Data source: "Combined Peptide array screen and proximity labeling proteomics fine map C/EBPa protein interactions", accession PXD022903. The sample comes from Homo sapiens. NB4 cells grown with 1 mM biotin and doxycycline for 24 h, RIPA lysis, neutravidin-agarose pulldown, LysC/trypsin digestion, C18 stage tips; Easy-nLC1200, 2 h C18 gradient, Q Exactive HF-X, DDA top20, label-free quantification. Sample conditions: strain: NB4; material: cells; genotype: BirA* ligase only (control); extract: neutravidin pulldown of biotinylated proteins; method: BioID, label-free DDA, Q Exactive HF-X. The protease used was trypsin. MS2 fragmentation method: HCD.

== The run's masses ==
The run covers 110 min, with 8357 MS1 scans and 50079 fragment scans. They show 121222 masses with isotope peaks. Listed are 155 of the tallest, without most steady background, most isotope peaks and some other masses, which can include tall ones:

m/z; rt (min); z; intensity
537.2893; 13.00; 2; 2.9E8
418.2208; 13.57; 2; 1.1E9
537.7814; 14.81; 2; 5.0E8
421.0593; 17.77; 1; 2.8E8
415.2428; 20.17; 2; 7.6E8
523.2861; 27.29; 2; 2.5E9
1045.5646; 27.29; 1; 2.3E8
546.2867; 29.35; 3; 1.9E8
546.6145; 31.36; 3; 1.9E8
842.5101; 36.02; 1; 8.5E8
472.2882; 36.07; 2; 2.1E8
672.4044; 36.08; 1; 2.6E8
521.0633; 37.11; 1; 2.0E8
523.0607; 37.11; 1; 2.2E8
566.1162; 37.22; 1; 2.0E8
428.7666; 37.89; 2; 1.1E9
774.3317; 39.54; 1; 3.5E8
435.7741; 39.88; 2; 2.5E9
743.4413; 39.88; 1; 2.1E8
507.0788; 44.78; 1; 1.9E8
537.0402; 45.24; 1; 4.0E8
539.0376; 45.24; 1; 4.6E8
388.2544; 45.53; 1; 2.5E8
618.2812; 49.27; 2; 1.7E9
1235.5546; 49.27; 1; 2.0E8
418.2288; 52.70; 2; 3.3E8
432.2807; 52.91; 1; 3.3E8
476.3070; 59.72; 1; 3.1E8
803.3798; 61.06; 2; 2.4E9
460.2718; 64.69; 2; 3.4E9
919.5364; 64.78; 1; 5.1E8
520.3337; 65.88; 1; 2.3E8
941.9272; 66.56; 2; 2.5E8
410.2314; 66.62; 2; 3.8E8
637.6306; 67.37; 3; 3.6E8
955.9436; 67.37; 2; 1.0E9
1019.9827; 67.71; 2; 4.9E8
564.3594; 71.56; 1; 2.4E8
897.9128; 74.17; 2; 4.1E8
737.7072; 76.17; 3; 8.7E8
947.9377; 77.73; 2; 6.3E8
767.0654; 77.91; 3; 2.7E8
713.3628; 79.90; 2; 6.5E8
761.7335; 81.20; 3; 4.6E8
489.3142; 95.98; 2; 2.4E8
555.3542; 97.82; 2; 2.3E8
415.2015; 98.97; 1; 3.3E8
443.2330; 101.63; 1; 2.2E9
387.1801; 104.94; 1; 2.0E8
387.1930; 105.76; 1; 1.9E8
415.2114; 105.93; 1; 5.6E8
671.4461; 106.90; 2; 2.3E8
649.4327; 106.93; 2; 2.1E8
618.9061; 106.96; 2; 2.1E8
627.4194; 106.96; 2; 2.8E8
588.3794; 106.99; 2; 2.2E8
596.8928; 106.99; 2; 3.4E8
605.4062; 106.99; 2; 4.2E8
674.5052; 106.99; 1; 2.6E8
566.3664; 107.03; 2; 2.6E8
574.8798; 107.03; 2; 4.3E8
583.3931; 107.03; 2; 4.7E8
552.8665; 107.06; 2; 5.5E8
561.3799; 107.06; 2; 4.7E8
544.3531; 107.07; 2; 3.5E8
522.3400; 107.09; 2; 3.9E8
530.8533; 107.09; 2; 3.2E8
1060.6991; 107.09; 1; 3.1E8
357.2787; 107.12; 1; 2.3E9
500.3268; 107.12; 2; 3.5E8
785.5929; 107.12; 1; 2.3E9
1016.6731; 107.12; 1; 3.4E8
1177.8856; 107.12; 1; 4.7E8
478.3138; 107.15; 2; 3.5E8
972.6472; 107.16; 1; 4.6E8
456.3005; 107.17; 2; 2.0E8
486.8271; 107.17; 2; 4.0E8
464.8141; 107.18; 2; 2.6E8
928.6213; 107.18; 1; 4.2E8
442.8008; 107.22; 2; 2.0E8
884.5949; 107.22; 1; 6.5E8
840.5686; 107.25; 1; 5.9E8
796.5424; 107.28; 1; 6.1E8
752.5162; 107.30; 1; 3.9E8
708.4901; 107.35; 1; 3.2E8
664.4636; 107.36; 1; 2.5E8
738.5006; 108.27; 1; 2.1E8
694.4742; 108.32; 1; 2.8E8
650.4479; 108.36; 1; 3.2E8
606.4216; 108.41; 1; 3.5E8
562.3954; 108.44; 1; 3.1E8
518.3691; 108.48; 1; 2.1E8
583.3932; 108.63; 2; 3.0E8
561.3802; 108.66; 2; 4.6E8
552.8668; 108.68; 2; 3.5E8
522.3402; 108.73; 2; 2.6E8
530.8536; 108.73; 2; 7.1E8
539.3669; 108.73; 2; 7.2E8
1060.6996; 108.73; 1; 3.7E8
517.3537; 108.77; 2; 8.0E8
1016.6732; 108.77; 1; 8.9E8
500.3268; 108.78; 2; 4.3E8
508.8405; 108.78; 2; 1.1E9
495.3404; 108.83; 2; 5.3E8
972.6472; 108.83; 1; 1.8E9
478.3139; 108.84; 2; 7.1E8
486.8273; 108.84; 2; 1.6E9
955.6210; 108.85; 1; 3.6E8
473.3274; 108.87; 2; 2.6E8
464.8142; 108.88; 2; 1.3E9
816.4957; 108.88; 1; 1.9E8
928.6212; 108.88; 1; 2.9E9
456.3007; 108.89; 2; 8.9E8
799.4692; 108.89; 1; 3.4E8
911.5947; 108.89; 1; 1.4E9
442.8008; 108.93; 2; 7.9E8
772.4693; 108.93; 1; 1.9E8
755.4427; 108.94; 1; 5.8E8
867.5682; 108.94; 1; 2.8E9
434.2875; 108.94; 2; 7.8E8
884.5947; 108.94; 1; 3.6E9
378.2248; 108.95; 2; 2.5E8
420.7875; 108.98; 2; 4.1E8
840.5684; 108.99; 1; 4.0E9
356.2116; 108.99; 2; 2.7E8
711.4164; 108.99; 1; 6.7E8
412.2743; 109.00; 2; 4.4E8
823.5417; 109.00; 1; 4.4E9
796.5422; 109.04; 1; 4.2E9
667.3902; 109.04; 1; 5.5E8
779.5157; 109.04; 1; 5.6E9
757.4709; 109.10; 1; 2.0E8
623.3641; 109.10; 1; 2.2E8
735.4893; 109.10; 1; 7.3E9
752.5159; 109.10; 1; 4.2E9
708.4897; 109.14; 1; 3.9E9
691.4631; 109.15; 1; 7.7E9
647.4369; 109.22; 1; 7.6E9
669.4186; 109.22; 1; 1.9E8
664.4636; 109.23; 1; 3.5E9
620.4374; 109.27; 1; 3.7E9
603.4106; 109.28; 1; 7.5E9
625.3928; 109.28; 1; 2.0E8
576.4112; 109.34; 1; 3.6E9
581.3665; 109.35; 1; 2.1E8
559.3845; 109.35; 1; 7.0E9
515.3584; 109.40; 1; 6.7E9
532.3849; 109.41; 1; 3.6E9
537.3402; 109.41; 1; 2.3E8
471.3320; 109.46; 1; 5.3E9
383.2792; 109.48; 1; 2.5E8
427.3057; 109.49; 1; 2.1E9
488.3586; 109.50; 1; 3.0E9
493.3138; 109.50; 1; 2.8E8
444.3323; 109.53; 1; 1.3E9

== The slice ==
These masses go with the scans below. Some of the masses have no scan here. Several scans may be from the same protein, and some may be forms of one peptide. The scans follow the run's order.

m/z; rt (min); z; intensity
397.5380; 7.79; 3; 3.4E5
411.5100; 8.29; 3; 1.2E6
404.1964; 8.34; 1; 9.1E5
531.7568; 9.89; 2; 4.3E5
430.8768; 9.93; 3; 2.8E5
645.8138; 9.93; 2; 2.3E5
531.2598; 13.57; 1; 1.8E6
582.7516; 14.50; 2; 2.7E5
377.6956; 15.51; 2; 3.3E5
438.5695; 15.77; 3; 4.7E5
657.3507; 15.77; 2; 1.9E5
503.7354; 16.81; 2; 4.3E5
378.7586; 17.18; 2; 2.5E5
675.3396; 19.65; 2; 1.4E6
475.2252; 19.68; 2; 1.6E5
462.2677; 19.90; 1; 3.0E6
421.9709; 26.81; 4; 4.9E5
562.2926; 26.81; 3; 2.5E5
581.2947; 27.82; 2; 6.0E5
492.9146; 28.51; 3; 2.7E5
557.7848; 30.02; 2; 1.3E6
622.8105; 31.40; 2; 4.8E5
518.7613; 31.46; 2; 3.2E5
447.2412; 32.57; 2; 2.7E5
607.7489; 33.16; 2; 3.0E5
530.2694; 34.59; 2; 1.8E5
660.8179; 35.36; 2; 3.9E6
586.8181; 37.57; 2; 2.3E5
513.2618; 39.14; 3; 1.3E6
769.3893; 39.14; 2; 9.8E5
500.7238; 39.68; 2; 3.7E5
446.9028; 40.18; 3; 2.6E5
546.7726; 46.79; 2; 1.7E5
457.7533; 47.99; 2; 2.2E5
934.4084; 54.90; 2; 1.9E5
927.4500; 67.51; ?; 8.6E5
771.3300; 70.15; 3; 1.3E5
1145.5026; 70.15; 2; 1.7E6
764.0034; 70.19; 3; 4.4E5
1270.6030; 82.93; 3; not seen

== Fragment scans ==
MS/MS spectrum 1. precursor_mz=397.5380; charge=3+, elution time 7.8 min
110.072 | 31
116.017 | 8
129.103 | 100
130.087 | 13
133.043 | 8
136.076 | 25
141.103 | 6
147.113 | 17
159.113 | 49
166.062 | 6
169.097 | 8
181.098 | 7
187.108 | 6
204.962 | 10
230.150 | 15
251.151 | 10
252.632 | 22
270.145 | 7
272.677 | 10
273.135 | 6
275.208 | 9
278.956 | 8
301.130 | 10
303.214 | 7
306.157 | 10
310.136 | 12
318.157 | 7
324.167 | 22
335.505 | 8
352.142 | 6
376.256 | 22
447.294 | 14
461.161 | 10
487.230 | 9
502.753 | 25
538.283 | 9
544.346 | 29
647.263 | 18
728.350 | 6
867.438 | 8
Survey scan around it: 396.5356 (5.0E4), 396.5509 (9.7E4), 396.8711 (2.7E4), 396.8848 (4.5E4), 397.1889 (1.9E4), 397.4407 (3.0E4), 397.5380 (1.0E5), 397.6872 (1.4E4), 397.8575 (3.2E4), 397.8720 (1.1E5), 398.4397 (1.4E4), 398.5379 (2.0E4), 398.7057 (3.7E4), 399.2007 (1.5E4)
Fragment ions: y1-H2O+ (129.103), a2+ (159.113), imm(H) (110.072), y5+ (544.346), y8++ (502.753), imm(Y) (136.076), y3+ (376.256), b3+ (324.167), b5+ (647.263), y1+ (147.113), TK internal (230.150), y4+ (447.294), y1-NH3+ (130.087), HYC(cam) internal (461.161), b3-H2O+ (306.157), y5++ (272.677), HY internal (301.130), y2+ (275.208), b4+ (487.230), y8+++ (335.505), imm(C(cam)) (133.043), b2-H2O+ (169.097), y7+ (867.438), PAT internal (270.145), b2+ (187.108), HY-CO internal (273.135)
Candidate: SVHYC(cam)PATKK (prob. 0.99)
Source protein: DNA replication licensing factor MCM3 (MCM3, P25205)

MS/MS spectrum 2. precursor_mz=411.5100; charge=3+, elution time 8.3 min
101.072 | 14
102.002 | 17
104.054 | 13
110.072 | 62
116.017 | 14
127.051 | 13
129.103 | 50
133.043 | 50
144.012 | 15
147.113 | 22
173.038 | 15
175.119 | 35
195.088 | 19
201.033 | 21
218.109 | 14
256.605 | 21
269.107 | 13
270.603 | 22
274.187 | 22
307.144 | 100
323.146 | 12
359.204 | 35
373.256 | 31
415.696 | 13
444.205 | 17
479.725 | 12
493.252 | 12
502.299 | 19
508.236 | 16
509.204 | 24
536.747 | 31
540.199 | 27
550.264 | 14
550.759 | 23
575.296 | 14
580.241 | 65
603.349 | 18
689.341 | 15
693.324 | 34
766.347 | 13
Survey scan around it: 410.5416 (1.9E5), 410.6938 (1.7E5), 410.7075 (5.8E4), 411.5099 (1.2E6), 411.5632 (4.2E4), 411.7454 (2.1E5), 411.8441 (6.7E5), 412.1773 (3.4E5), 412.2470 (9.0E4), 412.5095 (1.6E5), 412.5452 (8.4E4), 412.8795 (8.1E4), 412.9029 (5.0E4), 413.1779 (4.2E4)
Fragment ions: y2+ (307.144), y5+ (580.241), imm(H) (110.072), a1+ (133.043), y1-H2O+ (129.103), y6+ (693.324), y11++ (536.747), b6+ (540.199), y4+ (509.204), y1+ (147.113), b6++ (270.603), GH internal (195.088), y8++ (444.205), y10++ (508.236), y7++ (415.696), y9++ (479.725), GAGH internal (323.146)
Candidate: C(cam)GGAGHIASDC(cam)K (prob. 0.99)
Source protein: Splicing factor 1 (SF1, Q15637)

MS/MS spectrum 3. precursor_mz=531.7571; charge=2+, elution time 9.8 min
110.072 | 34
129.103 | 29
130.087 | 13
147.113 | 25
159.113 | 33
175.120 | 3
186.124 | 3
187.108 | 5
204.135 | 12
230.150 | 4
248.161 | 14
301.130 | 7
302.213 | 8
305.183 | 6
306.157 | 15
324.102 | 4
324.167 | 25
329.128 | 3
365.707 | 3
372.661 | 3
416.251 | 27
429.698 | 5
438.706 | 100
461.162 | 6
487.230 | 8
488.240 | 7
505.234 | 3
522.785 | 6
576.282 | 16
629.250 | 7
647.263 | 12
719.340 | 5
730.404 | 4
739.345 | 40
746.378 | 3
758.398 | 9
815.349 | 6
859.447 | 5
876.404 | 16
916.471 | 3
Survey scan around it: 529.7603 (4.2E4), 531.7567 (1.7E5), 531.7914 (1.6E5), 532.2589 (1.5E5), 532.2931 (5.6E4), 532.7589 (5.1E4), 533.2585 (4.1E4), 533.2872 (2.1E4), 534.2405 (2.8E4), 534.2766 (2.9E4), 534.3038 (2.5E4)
Against scan 1, this peptide measures about 128.09 Da lighter. Recurring here: that scan's b2+, b3+, b4+, b5+ and y1+. Shifted by that mass, divided by the ion's charge: scan 1's y3+ to 248.161 (y2+ here), y5+ to 416.251 (y4+ here), y7+ to 739.345 (y6+ here), y8++ to 438.706 (y7++ here).
Fragment ions: y7++ (438.706), y6+ (739.345), imm(H) (110.072), a2+ (159.113), y1-H2O+ (129.103), y4+ (416.251), b3+ (324.167), y1+ (147.113), y7+ (876.404), y5+ (576.282), b3-H2O+ (306.157), y2+ (248.161), y1-NH3+ (130.087), b5+ (647.263), b4+ (487.230), b5-H2O+ (629.250), y8++ (488.240), HY internal (301.130), HYC(cam) internal (461.162), b7+ (815.349), y7-H2O++ (429.698), b2+ (187.108), y2-H2O+ (230.150), YC(cam) internal (324.102), C(cam)PA internal (329.128), b6++ (372.661)
Candidate: SVHYC(cam)PATK (prob. 0.99)
Source protein: DNA replication licensing factor MCM3 (MCM3, P25205)

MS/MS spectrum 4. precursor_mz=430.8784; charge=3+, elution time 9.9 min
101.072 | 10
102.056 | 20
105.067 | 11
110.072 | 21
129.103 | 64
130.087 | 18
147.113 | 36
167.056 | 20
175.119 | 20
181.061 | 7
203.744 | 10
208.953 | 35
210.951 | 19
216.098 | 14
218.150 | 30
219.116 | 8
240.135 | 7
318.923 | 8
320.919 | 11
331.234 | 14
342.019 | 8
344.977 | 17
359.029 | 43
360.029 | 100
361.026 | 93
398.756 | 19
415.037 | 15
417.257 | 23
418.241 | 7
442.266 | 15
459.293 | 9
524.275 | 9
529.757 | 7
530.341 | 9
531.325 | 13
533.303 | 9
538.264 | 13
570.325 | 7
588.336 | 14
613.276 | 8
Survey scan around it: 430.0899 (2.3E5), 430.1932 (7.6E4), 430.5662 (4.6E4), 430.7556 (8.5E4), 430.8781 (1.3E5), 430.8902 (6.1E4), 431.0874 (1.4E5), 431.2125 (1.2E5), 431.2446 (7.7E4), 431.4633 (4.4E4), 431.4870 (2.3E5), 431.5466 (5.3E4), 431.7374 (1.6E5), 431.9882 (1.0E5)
Fragment ions: y1-H2O+ (129.103), y1+ (147.113), y2+ (218.150), imm(E) (102.056), y1-NH3+ (130.087), y4-NH3+ (442.266), y3+ (331.234), b2+ (216.098), y5+ (588.336), y9++ (538.264), imm(Q) (101.072), y4+ (459.293), y5-H2O+ (570.325), y9-NH3++ (529.757)
Candidate: SQKDDEEQIAK (prob. 0.99)
Source protein: ESF1 homolog (ESF1, Q9H501)

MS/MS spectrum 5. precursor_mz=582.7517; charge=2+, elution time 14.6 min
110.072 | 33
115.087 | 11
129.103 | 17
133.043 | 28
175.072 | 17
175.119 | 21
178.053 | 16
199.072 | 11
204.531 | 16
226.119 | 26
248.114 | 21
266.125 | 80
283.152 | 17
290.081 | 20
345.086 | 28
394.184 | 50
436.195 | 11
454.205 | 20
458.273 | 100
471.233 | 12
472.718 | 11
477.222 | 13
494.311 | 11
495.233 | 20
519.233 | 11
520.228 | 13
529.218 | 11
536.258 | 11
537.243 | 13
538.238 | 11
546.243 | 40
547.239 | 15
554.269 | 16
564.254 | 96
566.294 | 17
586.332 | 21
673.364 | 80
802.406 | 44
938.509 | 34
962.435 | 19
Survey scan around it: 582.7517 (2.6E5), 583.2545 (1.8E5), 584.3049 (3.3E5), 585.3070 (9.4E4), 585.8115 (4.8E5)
Fragment ions: y4+ (458.273), y6+ (673.364), y7+ (802.406), b3-H2O+ (345.086), imm(C(cam)) (133.043), y1+ (175.119), y5+ (586.332), y8+ (962.435), a2+ (175.072), y8-H2O++ (472.718)
Candidate: DSC(cam)ESQPSVR (prob. 0.99)
Source protein: Isoform 2 of HBS1-like protein (HBS1L, Q9Y450-2)

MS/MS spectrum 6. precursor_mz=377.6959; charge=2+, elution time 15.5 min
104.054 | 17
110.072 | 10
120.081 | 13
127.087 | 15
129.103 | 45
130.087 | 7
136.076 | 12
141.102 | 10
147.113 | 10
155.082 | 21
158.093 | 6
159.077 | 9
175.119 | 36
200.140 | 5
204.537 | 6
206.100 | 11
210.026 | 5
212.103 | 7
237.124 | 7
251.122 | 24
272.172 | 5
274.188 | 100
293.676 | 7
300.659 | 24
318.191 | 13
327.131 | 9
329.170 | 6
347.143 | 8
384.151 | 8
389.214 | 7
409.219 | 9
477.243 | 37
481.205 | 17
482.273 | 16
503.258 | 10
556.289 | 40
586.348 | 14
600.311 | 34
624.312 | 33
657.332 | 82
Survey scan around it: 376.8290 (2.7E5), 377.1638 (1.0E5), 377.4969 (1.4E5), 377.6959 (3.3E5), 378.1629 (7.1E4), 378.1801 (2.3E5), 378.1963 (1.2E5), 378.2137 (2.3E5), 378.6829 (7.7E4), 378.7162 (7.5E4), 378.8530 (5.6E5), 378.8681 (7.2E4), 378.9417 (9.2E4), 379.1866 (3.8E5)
Fragment ions: y2+ (274.188), y6+ (657.332), y1+ (175.119), y5+ (600.311), y5++ (300.659), b2+ (155.082), b5+ (481.205), a2+ (127.087), y4+ (503.258), PND internal (327.131), GPND internal (384.151), PN internal (212.103), y3+ (389.214), y1-NH3+ (158.093), y6++ (329.170)
Candidate: PGPNDVR (prob. 0.99)
Source protein: La-related protein 1 (LARP1, Q6PKG0)

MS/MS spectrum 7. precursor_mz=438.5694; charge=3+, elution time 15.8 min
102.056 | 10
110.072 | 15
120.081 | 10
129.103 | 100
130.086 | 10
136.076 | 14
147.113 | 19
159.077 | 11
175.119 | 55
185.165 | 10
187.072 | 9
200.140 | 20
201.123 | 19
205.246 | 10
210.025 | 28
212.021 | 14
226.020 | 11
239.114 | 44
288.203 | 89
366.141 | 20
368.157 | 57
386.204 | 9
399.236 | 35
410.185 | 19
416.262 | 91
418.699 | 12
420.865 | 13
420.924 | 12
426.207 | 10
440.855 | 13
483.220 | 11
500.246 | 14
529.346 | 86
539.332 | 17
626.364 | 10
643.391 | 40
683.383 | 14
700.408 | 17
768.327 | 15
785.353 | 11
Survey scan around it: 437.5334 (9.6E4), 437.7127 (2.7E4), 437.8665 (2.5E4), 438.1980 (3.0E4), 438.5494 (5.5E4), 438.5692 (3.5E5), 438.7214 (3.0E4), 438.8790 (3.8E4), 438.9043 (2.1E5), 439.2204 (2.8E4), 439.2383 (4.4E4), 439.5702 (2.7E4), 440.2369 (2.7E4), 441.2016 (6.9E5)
Fragment ions: y3+ (416.262), y2+ (288.203), y4+ (529.346), y1+ (175.119), y5+ (643.391), y3-NH3+ (399.236), b2+ (200.140), y6+ (700.408), b8-NH3+ (768.327), b5+ (500.246), y6-NH3+ (683.383), DA-CO internal (159.077), b8+ (785.353), b5-NH3+ (483.220), y5-NH3+ (626.364), b4+ (386.204), DA internal (187.072)
Candidate: AKDANNGNLQLR (prob. 0.98)
Source protein: Lupus La protein (SSB, P05455)

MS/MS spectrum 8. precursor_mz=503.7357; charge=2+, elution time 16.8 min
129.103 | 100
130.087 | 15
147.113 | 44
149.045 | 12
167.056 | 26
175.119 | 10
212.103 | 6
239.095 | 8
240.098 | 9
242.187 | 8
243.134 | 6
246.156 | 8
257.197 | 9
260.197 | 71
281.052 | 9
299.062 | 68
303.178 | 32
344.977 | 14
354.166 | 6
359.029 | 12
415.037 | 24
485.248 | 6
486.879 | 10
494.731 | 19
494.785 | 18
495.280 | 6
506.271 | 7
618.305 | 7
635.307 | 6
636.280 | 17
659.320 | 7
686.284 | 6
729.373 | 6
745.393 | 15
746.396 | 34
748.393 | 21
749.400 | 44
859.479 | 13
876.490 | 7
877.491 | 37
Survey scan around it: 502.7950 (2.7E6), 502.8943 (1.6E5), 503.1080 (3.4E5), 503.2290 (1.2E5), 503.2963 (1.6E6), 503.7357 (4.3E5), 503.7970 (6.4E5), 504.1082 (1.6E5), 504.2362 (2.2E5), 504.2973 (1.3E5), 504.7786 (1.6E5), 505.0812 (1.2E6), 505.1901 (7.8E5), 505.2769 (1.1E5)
Fragment ions: y2+ (303.178), p-H2O++ (494.731), y5+ (636.280), y1+ (175.119), b2-H2O+ (240.098), b6-H2O+ (686.284), b3-NH3+ (354.166)
Candidate: QEIMSDQR (prob. 0.75) / EQLDM(ox)AGAR (prob. 0.15)
Source protein: ESF1 homolog (ESF1, Q9H501), if the peptide is right
Looks chimeric with: KKLEMDLK (2+), giving y1+ (147.113), b2+ (257.197), y2+ (260.197), y5+ (635.307), b6+ (745.393), y6+ (748.393), y7+ (876.490)

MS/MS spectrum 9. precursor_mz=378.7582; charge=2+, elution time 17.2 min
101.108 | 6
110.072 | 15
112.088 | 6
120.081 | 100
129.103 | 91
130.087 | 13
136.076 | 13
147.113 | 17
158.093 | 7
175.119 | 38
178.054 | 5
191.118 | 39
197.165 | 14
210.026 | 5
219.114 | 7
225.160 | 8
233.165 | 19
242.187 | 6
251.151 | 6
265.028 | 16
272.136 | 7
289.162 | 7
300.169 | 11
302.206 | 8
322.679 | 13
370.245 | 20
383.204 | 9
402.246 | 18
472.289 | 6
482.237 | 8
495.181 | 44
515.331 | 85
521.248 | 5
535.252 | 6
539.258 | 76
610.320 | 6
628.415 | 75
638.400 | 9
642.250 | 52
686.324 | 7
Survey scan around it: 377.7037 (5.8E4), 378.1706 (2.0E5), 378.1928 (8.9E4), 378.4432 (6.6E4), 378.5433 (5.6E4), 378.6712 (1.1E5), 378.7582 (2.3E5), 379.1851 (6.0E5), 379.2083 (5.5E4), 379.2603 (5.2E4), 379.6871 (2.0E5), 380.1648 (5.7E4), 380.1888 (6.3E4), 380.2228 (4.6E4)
Fragment ions: y5+ (515.331), y6+ (628.415), y1+ (175.119), p-NH3++ (370.245), b5-H2O++ (233.165), y4+ (402.246), b2-NH3+ (225.160), y1-NH3+ (158.093), imm(R-NH3) (112.088), a1+ (101.108), b2+ (242.187)
Candidate: KILGAVR (prob. 0.85)
Source protein: pre-mRNA splicing regulator USH1G (USH1G, Q495M9)

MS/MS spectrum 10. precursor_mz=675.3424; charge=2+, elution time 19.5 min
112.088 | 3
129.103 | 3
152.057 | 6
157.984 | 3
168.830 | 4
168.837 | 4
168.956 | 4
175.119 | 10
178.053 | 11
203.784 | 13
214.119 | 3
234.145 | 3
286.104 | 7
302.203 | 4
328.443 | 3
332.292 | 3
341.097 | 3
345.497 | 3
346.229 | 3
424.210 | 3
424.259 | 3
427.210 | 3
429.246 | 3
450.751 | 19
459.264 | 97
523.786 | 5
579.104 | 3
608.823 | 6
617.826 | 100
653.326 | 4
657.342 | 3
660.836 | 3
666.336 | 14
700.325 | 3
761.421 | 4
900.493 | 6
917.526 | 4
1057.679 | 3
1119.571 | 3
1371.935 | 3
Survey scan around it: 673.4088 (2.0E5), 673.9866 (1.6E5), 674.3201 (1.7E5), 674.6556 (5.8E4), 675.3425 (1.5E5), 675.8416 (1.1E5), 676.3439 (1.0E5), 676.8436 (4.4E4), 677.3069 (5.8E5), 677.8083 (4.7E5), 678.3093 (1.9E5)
Fragment ions: -
Candidate: no reliable match

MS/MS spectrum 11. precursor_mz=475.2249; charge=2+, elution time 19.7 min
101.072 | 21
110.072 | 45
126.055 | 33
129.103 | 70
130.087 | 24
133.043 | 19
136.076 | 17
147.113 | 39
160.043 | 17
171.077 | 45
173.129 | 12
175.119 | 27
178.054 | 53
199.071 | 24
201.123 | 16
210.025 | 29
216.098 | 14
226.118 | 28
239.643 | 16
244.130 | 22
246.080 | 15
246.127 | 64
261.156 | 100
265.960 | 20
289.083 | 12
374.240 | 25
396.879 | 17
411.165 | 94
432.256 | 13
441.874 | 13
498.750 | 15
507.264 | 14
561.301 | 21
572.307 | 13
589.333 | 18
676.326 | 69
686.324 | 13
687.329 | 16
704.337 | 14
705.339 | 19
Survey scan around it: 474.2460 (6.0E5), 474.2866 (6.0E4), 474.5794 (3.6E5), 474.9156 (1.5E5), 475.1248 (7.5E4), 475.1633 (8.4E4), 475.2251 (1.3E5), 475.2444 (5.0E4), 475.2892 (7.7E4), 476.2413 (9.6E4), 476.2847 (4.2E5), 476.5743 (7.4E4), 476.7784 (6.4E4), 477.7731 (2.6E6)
Fragment ions: y6+ (676.326), a2+ (246.127), y1+ (175.119), y5+ (561.301), a1+ (133.043), y4+ (432.256)
Candidate: C(cam)LDEGTVR (prob. 0.85) / LC(cam)AGTGENK (prob. 0.05)
Source protein: Centromere protein V (CENPV, Q7Z7K6) (or a close relative)

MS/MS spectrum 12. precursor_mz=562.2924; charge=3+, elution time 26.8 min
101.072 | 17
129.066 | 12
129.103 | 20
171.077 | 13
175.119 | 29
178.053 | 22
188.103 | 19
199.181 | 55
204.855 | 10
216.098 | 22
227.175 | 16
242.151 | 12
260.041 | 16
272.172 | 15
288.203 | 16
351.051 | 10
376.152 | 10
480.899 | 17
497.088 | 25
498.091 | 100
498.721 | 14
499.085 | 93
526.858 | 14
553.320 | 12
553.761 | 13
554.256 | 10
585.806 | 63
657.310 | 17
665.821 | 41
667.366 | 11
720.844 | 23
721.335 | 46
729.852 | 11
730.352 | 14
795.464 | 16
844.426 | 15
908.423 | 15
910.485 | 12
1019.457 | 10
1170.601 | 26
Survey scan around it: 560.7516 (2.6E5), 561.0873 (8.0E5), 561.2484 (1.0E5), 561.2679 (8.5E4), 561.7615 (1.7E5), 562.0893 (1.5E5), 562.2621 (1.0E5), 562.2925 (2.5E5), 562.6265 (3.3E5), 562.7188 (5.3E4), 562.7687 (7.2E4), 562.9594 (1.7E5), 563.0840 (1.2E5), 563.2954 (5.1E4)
Fragment ions: y9++ (585.806), a2+ (199.181), y11-NH3++ (721.335), y10++ (665.821), y1+ (175.119), y9+ (1170.601), y11-H2O++ (720.844), imm(Q) (101.072), y10-NH3++ (657.310), b2+ (227.175), y2+ (288.203), y6+ (795.464), y11++ isotope (730.352), y4+ (553.320), y7+ (910.485), LQ internal (242.151), y5+ (667.366), y11++ (729.852), PYD internal (376.152)
Candidate: LLQC(cam)PYDKNHQIR (prob. 0.99)
Source protein: Gametocyte-specific factor 1 (GTSF1, Q8WW33)

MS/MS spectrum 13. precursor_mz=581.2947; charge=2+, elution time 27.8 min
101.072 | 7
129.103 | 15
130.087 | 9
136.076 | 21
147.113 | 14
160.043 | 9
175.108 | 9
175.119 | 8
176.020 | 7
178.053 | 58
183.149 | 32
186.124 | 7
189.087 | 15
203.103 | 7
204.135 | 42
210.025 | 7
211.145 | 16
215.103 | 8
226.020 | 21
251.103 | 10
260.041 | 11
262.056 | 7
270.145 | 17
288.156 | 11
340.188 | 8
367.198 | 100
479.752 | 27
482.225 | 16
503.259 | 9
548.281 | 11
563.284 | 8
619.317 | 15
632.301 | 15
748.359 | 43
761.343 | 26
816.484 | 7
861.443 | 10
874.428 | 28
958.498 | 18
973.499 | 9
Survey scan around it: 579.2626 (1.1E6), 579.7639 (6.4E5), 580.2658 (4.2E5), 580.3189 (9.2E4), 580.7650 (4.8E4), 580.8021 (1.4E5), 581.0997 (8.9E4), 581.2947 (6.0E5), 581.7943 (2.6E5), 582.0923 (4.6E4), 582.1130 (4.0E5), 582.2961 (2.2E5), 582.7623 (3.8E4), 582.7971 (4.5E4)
Fragment ions: y8+ (874.428), y7+ (761.343), b3-H2O+ (270.145), b2+ (189.087), y6+ (632.301), b3+ (288.156), y9+ (973.499), y5+ (503.259), y1+ (175.119)
Candidate: TSVLEESGPSR (prob. 0.99)
Source protein: Centromere protein C (CENPC, Q03188)

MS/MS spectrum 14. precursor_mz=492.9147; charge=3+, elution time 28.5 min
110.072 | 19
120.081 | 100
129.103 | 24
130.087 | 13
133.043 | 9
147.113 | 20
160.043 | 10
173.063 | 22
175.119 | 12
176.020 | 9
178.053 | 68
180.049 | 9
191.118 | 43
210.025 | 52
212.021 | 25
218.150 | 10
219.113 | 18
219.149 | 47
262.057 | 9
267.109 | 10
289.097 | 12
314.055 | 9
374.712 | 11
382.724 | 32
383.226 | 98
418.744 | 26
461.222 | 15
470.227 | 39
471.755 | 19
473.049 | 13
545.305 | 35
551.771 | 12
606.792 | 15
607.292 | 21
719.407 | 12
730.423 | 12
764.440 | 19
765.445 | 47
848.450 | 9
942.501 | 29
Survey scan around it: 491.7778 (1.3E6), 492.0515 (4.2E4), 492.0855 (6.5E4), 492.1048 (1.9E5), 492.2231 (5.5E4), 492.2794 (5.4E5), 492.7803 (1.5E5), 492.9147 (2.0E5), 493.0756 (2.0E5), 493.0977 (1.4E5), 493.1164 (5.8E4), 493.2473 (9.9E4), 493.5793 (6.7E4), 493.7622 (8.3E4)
Fragment ions: imm(F) (120.081), a2+ (219.149), y8+ (942.501), y10-NH3++ (607.292), y8++ (471.755), y10-H2O++ (606.792), y9++ (551.771), y1+ (175.119), y6+ (730.423), imm(C(cam)) (133.043)
Candidate: FVQC(cam)PDGELQKR (prob. 0.90)
Source protein: RuvB-like 2 (RUVBL2, Q9Y230)

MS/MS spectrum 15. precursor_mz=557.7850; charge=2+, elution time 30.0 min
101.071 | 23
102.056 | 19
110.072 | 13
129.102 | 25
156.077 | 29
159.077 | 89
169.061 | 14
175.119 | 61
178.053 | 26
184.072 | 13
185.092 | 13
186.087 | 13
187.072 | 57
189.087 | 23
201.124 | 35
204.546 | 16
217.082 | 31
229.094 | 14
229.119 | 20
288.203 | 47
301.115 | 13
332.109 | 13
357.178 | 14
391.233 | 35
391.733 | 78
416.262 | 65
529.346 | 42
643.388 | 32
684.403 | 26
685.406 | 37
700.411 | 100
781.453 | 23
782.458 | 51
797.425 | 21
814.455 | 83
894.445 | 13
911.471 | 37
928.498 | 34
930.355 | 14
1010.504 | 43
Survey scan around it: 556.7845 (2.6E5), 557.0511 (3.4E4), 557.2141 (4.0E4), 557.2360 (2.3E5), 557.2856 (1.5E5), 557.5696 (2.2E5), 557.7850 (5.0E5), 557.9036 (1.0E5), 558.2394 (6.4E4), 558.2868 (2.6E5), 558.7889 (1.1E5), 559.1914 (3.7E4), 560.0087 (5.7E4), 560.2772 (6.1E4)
Relative to scan 7, this peptide measures about 199.13 Da lighter. Recurring here: scan 7's y1+, y2+, y3+, y4+, y5+ and y6+. Shifted by that mass: that scan's b4+ to 187.072 (b2+ here), b5+ to 301.115 (b3+ here).
Fragment ions: y6+ (700.411), a2+ (159.077), y7+ (814.455), y3+ (416.262), y1+ (175.119), b2+ (187.072), y2+ (288.203), y4+ (529.346), y8-NH3+ (911.471), y8+ (928.498), y5+ (643.388), imm(Q) (101.071), y7-NH3+ (797.425), NN internal (229.094), b2-H2O+ (169.061), b3+ (301.115), AN internal (186.087)
Candidate: DANNGNLQLR (prob. 0.99)
Source protein: Lupus La protein (SSB, P05455)

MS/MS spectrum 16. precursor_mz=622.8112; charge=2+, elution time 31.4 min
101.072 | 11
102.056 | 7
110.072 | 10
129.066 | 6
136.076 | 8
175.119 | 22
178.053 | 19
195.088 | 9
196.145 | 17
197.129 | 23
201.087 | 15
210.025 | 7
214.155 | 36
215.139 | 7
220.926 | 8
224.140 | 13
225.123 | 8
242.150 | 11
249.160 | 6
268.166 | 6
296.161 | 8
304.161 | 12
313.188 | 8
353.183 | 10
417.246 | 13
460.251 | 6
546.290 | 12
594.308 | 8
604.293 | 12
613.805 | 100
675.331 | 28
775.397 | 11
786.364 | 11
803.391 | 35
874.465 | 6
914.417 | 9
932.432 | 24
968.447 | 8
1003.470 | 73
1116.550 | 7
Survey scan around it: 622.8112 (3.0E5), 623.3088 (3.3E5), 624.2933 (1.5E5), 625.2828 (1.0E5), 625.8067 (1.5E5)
Fragment ions: p-H2O++ (613.805), y8+ (1003.470), a2+ (214.155), y6+ (803.391), y5+ (675.331), y7+ (932.432), y1+ (175.119), AE internal (201.087), y3+ (417.246), b2-H2O+ (224.140), y4+ (546.290), y2+ (304.161), y6-NH3+ (786.364), a1+ (101.072), b2+ (242.150), y7-H2O+ (914.417), b3+ (313.188), b2-NH3+ (225.123), b3-NH3+ (296.161), imm(E) (102.056), y9+ (1116.550)
Candidate: QLAEQEELER (prob. 0.99)
Source protein: Switch-associated protein 70 (SWAP70, Q9UH65)

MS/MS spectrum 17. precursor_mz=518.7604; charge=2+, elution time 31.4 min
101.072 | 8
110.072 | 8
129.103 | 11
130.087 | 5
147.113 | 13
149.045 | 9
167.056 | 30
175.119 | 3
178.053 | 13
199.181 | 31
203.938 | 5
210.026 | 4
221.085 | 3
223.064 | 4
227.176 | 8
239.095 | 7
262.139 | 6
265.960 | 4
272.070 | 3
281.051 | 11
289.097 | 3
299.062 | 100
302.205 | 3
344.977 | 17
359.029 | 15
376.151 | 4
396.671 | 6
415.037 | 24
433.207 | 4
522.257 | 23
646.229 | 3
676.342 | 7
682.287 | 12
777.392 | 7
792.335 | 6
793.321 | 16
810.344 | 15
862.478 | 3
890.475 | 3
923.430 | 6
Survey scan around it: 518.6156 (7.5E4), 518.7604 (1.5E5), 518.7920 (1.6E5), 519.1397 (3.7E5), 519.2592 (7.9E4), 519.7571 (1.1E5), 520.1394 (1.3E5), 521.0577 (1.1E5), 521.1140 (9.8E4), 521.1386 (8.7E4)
Compared with scan 12, this peptide measures about 648.35 Da lighter. Shared peaks include that scan's b2+. Shifted by that mass: scan 12's y6+ to 147.113 (y1+ here), y7+ to 262.139 (y2+ here), y9+ to 522.257 (y4+ here).
Fragment ions: a2+ (199.181), y4+ (522.257), y6-NH3+ (793.321), y6+ (810.344), y1+ (147.113), y5+ (682.287), y1-H2O+ (129.103), b2+ (227.176), imm(Q) (101.072), y2+ (262.139), y7+ (923.430), y6-H2O+ (792.335), y6-H2O++ (396.671), y1-NH3+ (130.087), PYD internal (376.151)
Candidate: LLQC(cam)PYDK (prob. 0.99)
Source protein: Gametocyte-specific factor 1 (GTSF1, Q8WW33)

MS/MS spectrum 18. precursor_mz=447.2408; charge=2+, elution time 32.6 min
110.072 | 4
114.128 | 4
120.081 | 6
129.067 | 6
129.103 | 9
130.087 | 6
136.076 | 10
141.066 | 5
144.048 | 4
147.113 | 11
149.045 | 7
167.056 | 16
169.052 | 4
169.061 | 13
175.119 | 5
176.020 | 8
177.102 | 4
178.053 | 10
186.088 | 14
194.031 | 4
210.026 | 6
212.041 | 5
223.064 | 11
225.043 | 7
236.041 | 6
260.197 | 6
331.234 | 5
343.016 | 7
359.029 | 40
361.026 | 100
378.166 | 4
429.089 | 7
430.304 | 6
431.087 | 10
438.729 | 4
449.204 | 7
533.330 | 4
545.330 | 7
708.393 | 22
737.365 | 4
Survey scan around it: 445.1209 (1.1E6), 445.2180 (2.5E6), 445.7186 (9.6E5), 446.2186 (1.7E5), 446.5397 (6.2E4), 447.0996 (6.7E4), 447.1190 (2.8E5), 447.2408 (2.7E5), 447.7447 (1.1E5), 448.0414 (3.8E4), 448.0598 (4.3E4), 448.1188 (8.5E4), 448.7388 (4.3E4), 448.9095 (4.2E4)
Fragment ions: y6+ (708.393), b2+ (186.088), b2-NH3+ (169.061), y1+ (147.113), imm(Y) (136.076), y1-H2O+ (129.103), y5+ (545.330), YDVA internal (449.204), y2+ (260.197), y1-NH3+ (130.087), y4+ (430.304), y3+ (331.234), p-NH3++ (438.729), YDV internal (378.166)
Candidate: GQYDVAIK (prob. 0.99)
Source protein: Tyrosine-protein kinase BTK (BTK, Q06187)

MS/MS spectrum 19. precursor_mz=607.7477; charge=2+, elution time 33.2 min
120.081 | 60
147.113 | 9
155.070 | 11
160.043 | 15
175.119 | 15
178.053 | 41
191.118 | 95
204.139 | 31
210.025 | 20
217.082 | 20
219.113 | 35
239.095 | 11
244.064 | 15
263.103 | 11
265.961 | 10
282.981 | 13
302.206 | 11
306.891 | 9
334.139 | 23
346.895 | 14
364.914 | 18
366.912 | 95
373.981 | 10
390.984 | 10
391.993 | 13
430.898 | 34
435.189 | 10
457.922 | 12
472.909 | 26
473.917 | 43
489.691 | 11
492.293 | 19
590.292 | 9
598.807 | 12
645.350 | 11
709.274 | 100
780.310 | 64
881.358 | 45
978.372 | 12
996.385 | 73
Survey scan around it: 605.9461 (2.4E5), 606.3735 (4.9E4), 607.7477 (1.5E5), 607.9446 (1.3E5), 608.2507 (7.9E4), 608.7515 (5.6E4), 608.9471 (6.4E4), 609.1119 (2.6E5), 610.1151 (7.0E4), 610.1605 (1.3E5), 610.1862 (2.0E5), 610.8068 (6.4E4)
Fragment ions: y6+ (709.274), a2+ (191.118), y9+ (996.385), y7+ (780.310), imm(F) (120.081), y8+ (881.358), b2+ (219.113), b3+ (334.139), DT internal (217.082), y1+ (175.119), y9-H2O+ (978.372), y9-H2O++ (489.691), FD internal (263.103), b4+ (435.189)
Candidate: AFDTAGN(-nh3)GYC(cam)R (prob. 0.70)
Source protein: Fatty acid synthase (FASN, P49327), if the peptide is right

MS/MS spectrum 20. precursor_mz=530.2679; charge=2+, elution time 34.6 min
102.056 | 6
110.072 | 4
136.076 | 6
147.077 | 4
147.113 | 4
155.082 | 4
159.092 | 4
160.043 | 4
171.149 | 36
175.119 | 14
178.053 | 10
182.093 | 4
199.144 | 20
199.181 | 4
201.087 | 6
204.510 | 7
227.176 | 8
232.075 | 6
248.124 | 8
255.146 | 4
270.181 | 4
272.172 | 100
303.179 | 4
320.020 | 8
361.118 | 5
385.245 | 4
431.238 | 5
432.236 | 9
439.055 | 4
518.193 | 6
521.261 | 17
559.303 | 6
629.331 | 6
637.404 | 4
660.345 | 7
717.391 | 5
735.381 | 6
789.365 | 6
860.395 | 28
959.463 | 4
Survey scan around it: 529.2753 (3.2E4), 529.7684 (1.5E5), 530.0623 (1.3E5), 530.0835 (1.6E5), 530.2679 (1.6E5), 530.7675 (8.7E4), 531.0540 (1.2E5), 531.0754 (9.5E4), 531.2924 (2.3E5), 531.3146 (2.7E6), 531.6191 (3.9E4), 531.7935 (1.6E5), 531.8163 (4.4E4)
Fragment ions: -
Candidate: unidentified

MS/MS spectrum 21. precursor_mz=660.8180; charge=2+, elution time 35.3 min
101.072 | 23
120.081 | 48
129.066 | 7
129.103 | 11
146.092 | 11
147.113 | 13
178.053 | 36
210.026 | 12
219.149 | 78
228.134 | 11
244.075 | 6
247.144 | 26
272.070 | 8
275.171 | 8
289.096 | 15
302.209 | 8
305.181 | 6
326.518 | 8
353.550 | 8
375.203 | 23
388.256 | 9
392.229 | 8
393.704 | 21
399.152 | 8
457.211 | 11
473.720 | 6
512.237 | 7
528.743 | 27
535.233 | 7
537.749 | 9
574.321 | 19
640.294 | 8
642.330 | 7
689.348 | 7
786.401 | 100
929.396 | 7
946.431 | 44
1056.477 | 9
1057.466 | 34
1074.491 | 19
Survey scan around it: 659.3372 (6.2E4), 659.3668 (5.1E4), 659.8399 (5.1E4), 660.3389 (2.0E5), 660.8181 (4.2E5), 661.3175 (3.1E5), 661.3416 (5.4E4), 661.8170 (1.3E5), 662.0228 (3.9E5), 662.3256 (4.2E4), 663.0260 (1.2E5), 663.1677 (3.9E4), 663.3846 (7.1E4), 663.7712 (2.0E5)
Against scan 14, this peptide measures about 156.10 Da lighter. Moved by the same mass, divided by the ion's charge: scan 14's y6+ to 574.321 (y5+ here), y8+ to 786.401 (y7+ here), y8++ to 393.704 (y7++ here), y9++ to 473.720 (y8++ here).
Fragment ions: y7+ (786.401), a2+ (219.149), imm(F) (120.081), y8+ (946.431), y9-NH3+ (1057.466), y9-H2O++ (528.743), b2+ (247.144), b3+ (375.203), imm(Q) (101.072), y7++ (393.704), y5+ (574.321), y9+ (1074.491), QC(cam) internal (289.096), y1+ (147.113), y1-H2O+ (129.103), VQ internal (228.134), y9++ (537.749), y3+ (388.256), y9-H2O+ (1056.477), PDGELQ internal (640.294), y2+ (275.171), PDGE internal (399.152), y8-NH3+ (929.396), y6+ (689.348), b4+ (535.233), PDGEL internal (512.237), y8++ (473.720)
Candidate: FVQC(cam)PDGELQK (prob. 0.99)
Source protein: RuvB-like 2 (RUVBL2, Q9Y230)

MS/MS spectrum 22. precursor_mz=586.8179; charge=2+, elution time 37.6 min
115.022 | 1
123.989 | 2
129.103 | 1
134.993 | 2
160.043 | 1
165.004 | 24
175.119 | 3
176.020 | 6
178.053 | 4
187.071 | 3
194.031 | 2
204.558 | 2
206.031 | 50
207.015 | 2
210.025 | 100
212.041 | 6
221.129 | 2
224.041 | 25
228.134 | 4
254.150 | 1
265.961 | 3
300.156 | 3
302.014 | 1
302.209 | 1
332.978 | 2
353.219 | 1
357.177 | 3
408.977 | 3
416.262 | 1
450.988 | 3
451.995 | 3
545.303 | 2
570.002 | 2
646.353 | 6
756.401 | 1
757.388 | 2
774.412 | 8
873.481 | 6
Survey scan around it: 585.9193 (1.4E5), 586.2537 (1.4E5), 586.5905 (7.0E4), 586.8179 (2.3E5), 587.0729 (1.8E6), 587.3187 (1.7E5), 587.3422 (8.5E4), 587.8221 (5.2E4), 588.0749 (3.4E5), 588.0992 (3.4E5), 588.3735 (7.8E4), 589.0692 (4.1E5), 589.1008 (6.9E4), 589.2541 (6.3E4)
Fragment ions: y6+ (774.412), y5+ (646.353), y7+ (873.481), b3+ (300.156), b2+ (187.071), y1+ (175.119), y4+ (545.303), y6-NH3+ (757.388), y6-H2O+ (756.401), y3+ (416.262)
Candidate: EGIVQTEQIR (prob. 0.90)
Source protein: Parafibromin (CDC73, Q6P1J9)

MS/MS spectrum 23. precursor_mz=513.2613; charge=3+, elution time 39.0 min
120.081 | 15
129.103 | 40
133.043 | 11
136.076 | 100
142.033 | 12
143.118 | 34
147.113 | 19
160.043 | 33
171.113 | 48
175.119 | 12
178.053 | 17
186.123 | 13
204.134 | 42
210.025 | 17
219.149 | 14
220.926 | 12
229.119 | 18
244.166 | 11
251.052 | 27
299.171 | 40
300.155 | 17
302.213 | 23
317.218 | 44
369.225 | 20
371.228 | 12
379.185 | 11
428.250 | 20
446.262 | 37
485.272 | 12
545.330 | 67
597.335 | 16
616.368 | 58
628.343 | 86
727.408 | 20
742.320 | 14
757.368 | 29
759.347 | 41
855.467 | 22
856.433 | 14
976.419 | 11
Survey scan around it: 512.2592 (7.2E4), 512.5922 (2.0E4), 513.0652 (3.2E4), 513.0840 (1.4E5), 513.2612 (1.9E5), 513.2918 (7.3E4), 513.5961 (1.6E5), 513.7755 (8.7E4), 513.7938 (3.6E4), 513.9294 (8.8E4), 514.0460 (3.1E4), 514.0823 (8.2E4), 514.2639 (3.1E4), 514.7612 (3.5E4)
Fragment ions: imm(Y) (136.076), y5+ (545.330), y6+ (616.368), AV internal (171.113), y3+ (317.218), y2+ (204.134), b6+ (759.347), y1-H2O+ (129.103), y4+ (446.262), AV-CO internal (143.118), y4-H2O+ (428.250), y1+ (147.113), VE internal (229.119), AVE internal (300.155), b6-NH3+ (742.320), y2-H2O+ (186.123), b4+ (485.272), b3+ (371.228), b8-NH3+ (976.419), imm(C(cam)) (133.043)
Candidate: KLENC(cam)NYAVELGK (prob. 0.85) / KIENC(cam)NYAVELGK (prob. 0.15)
Source protein: Plastin-2 (LCP1, P13796) (or a close relative)

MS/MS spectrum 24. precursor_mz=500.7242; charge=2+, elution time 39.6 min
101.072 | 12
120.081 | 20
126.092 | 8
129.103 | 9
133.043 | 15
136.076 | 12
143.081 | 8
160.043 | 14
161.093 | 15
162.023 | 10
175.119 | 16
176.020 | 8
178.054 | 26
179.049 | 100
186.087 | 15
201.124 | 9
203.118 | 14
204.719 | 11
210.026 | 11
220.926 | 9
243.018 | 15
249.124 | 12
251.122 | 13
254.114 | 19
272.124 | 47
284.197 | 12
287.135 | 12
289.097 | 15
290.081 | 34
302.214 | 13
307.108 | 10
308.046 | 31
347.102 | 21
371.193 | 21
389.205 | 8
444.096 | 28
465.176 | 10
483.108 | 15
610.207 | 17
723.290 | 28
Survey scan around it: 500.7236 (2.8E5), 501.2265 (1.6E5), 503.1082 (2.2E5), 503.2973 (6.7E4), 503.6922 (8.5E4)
Fragment ions: -
Candidate: none found

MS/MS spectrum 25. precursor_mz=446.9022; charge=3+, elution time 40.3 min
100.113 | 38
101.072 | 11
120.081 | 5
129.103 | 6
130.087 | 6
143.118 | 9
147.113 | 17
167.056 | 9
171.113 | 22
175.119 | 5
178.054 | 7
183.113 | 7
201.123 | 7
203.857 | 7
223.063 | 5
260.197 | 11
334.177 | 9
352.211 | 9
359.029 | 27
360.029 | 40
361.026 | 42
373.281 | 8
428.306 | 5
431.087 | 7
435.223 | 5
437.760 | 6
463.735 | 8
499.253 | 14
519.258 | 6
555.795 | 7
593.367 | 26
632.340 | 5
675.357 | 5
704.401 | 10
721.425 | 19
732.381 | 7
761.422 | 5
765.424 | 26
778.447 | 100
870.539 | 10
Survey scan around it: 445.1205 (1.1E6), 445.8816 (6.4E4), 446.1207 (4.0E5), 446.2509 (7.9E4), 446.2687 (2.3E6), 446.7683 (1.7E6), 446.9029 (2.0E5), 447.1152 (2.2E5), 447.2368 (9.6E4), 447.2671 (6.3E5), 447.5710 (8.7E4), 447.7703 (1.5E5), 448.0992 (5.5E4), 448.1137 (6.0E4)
Fragment ions: y9++ (499.253), y8++ (463.735), a2+ (201.123), y6+ (732.381), y10++ (555.795), y1+ (175.119), y5+ (675.357), y7++ (435.223)
Candidate: EVLAGHGHLYSR (prob. 0.90)
Source protein: Fatty acid synthase (FASN, P49327)

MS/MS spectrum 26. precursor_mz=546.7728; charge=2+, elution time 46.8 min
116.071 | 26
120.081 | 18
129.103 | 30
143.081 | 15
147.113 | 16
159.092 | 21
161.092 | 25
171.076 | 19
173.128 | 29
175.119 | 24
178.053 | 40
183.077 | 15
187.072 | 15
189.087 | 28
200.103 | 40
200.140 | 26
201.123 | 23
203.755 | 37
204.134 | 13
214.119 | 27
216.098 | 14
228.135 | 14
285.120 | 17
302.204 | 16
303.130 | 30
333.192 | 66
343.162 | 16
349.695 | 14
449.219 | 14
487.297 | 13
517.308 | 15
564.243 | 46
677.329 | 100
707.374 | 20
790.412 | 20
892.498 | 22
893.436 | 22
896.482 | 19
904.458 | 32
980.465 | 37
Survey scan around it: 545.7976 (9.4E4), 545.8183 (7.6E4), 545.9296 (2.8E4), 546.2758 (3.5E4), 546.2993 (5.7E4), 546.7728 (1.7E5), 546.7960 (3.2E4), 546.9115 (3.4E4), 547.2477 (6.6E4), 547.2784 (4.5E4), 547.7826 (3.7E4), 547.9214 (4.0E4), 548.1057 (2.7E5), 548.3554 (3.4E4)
Fragment ions: y6+ (677.329), y5+ (564.243), y8+ (904.458), b3+ (303.130), y1-H2O+ (129.103), b2+ (189.087), a2+ (161.092), y7+ (790.412), b2-H2O+ (171.076), b3-H2O+ (285.120), LDN internal (343.162), y1+ (147.113), y4+ (449.219), y2+ (204.134)
Candidate: STNILDNMGK (prob. 0.99)
Source protein: WD repeat and HMG-box DNA-binding protein 1 (WDHD1, O75717)

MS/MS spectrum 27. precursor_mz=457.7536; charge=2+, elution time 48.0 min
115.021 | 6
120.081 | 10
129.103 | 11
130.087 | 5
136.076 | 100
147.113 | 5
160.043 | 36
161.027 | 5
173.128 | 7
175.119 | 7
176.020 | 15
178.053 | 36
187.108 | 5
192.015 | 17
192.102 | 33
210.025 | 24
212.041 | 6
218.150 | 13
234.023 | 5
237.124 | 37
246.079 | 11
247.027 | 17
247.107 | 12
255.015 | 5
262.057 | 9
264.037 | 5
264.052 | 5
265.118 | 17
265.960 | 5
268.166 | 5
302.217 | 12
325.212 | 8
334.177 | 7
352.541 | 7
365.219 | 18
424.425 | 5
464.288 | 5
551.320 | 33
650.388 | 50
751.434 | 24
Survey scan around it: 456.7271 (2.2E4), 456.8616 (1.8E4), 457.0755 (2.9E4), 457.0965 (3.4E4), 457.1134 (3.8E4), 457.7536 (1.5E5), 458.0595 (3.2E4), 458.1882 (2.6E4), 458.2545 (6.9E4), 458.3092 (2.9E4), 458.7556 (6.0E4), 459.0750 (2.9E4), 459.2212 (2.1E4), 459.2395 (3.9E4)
Fragment ions: imm(Y) (136.076), y6+ (650.388), a2+ (237.124), y5+ (551.320), y7+ (751.434), y3+ (365.219), b2+ (265.118), y2+ (218.150), b2-H2O+ (247.107), y1-H2O+ (129.103), imm(F) (120.081), SVF internal (334.177), y1-NH3+ (130.087), y4+ (464.288), VS internal (187.108), y1+ (147.113)
Candidate: YTVSVFAK (prob. 0.99)
Source protein: Tyrosine-protein kinase BTK (BTK, Q06187)

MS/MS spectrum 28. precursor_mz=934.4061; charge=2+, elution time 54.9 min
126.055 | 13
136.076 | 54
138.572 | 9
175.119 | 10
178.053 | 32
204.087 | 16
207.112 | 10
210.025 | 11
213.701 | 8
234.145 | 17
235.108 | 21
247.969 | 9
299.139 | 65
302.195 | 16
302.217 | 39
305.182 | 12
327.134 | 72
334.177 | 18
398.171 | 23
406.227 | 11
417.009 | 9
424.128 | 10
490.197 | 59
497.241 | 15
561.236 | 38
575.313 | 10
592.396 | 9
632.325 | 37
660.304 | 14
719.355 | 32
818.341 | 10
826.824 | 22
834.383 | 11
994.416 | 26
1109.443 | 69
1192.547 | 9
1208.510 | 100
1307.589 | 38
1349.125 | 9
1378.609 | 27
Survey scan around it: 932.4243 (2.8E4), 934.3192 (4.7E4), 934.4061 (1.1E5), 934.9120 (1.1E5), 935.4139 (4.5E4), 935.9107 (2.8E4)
Fragment ions: y11+ (1208.510), b2+ (327.134), y10+ (1109.443), a2+ (299.139), b3+ (490.197), imm(Y) (136.076), y12+ (1307.589), b4+ (561.236), y6+ (632.325), y7+ (719.355), y13+ (1378.609), y9+ (994.416), YYA internal (398.171), YA internal (235.108), YAV internal (334.177), y2+ (234.145), YYAV internal (497.241), b5+ (660.304), y3+ (305.182), y4+ (406.227), y8+ (834.383), YA-CO internal (207.112)
Candidate: YYYAVVDC(cam)DSPETASK (prob. 0.99)
Source protein: ESF1 homolog (ESF1, Q9H501)

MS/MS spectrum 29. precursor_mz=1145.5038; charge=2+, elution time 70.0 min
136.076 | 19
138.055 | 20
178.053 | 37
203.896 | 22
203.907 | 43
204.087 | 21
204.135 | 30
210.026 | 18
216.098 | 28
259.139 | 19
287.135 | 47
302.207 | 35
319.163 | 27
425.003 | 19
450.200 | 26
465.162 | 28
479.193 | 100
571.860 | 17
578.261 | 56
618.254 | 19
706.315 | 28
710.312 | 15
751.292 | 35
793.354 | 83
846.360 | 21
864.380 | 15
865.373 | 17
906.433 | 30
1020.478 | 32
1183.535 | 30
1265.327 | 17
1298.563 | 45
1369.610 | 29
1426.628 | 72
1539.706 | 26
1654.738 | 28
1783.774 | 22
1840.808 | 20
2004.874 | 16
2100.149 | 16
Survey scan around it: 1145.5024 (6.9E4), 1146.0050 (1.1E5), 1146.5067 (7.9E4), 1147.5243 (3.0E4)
Fragment ions: y4+ (479.193), y7+ (793.354), y13+ (1426.628), y5+ (578.261), b4+ (287.135), y11+ (1298.563), b8+ (751.292), y9+ (1020.478), y8+ (906.433), y10+ (1183.535), y2+ (204.135), y12+ (1369.610), b3+ (216.098), y6+ (706.315), YGED internal (465.162), y15+ (1654.738), y3+ (319.163), y14+ (1539.706), b5+ (450.200), y16+ (1783.774), b9-H2O+ (846.360), y17+ (1840.808), imm(Y) (136.076), a4+ (259.139), b7-H2O+ (618.254), b9+ (864.380)
Candidate: TGGAYGEDLGADYNLSQVC(cam)DGK (prob. 0.99)
Source protein: Fatty acid synthase (FASN, P49327)

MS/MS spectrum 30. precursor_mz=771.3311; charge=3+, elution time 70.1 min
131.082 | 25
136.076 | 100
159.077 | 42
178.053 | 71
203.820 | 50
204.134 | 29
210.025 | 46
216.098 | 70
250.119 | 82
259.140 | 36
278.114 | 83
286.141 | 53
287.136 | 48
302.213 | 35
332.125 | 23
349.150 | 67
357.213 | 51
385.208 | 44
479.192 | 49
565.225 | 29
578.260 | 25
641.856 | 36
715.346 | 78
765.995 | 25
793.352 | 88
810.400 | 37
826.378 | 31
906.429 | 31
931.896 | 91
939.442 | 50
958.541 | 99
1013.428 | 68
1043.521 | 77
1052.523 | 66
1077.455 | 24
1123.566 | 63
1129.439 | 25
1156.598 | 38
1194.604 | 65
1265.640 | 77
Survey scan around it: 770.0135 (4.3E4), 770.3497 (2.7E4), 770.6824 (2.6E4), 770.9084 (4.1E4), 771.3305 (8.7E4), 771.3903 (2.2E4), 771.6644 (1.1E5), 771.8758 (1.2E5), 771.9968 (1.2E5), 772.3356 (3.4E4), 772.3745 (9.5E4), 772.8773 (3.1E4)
Fragment ions: imm(Y) (136.076), y17++ (931.896), y7+ (793.352), b3+ (216.098), y18++ (1013.428), GGAY internal (349.150), DLG internal (286.141), y4+ (479.192), b4+ (287.136), b2+ (159.077), a4+ (259.140), y8+ (906.429), y2+ (204.134), y5+ (578.260), a2+ (131.082), b12+ (1129.439), y20++ (1077.455)
Candidate: TGGAYGEDLGADYNLSQVC(cam)DGK, carrying a sodium ion in place of a proton (+21.982 Da) at an undetermined site (prob. 0.40)
Source protein: Fatty acid synthase (FASN, P49327), if the peptide is right

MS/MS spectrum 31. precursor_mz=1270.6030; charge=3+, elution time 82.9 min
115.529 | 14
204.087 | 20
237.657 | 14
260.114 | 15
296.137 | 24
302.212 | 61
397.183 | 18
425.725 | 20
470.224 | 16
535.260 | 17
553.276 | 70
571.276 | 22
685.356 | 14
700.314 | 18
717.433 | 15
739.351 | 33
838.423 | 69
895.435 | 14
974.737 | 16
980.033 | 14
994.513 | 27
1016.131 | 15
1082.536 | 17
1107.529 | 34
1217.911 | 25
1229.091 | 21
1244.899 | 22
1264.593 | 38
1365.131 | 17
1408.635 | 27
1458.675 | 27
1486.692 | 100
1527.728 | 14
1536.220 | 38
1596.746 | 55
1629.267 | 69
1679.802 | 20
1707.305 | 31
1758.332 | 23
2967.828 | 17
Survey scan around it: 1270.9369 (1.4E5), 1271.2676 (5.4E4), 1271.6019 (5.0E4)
Fragment ions: y28++ (1486.692), b6+ (553.276), b8+ (838.423), y30++ (1629.267), y14+ (1596.746), p-H2O+++ (1264.593), y29++ (1536.220), b22++ (1107.529), b7+ (739.351), y32++ (1707.305), y26++ (1408.635), b10+ (994.513), y34+++ (1217.911), b3+ (296.137), b4+ (397.183), b6-H2O+ (535.260), y25++ (1365.131), y29-NH3++ (1527.728), b9+ (895.435)
Candidate: GTHTGVWVGVSGSETSEALSRDPETLVGYSMVGC(cam)QR (prob. 0.90)
Source protein: Fatty acid synthase (FASN, P49327)

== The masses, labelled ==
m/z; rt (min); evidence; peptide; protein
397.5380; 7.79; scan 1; SVHYC(cam)PATKK; MCM3
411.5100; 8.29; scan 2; C(cam)GGAGHIASDC(cam)K; SF1
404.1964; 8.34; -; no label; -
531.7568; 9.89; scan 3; SVHYC(cam)PATK; MCM3
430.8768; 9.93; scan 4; SQKDDEEQIAK; ESF1
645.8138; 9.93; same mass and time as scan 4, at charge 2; SQKDDEEQIAK; ESF1
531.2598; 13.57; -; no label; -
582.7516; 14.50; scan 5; DSC(cam)ESQPSVR; HBS1L
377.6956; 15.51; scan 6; PGPNDVR; LARP1
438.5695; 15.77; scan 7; AKDANNGNLQLR; SSB
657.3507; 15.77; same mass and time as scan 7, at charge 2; AKDANNGNLQLR; SSB
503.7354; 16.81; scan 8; QEIMSDQR (uncertain); ESF1, if the peptide is right
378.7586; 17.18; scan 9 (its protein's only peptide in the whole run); KILGAVR; USH1G (rests on one peptide)
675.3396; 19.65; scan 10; no label; -
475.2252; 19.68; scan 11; C(cam)LDEGTVR; CENPV (or a close relative)
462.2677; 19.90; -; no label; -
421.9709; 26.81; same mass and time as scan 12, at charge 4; LLQC(cam)PYDKNHQIR; GTSF1
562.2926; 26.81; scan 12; LLQC(cam)PYDKNHQIR; GTSF1
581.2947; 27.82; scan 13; TSVLEESGPSR; CENPC
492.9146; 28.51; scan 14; FVQC(cam)PDGELQKR; RUVBL2
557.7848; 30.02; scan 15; DANNGNLQLR; SSB
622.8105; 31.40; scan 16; QLAEQEELER; SWAP70
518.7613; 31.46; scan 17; LLQC(cam)PYDK; GTSF1
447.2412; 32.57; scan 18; GQYDVAIK; BTK
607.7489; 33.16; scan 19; AFDTAGN(-nh3)GYC(cam)R (uncertain); FASN, if the peptide is right
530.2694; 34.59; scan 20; no label; -
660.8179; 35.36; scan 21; FVQC(cam)PDGELQK; RUVBL2
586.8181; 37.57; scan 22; EGIVQTEQIR; CDC73
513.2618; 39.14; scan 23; KLENC(cam)NYAVELGK; LCP1 (or a close relative)
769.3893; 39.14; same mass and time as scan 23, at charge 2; KLENC(cam)NYAVELGK; LCP1 (or a close relative)
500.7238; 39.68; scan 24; no label; -
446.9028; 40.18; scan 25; EVLAGHGHLYSR; FASN
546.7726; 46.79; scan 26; STNILDNMGK; WDHD1
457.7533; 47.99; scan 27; YTVSVFAK; BTK
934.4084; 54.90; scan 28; YYYAVVDC(cam)DSPETASK; ESF1
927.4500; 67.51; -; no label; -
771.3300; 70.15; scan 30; TGGAYGEDLGADYNLSQVC(cam)DGK + a sodium ion in place of a proton (+21.982 Da) (site open) (only a guess); FASN, if the peptide is right
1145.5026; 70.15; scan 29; TGGAYGEDLGADYNLSQVC(cam)DGK; FASN
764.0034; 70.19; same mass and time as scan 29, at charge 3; TGGAYGEDLGADYNLSQVC(cam)DGK; FASN
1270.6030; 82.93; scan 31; GTHTGVWVGVSGSETSEALSRDPETLVGYSMVGC(cam)QR; FASN

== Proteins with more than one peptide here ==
- Scans 1 and 3: 2 peptides of DNA replication licensing factor MCM3 (MCM3, P25205). These scans cover residues 144-153 of its 808 residues.
- Scans 4 and 28: 2 peptides of ESF1 homolog (ESF1, Q9H501). These scans cover residues 433-448 and 571-581 of its 851 residues. Scan 8 may belong here too.
- Scans 7 and 15: 2 peptides of Lupus La protein (SSB, P05455). These scans cover residues 286-297 of its 408 residues.
- Scans 12 and 17: 2 peptides of Gametocyte-specific factor 1 (GTSF1, Q8WW33). These scans cover residues 14-26 of its 167 residues.
- Scans 14 and 21: 2 peptides of RuvB-like 2 (RUVBL2, Q9Y230). These scans cover residues 224-235 of its 463 residues.
- Scans 18 and 27: 2 peptides of Tyrosine-protein kinase BTK (BTK, Q06187). These scans cover residues 315-322 and 423-430 of its 659 residues.
- Scans 25, 29 and 31: 3 peptides of Fatty acid synthase (FASN, P49327). These scans cover residues 102-137, 1244-1255 and 2450-2471 of its 2511 residues. Scans 19 and 30 may belong here too.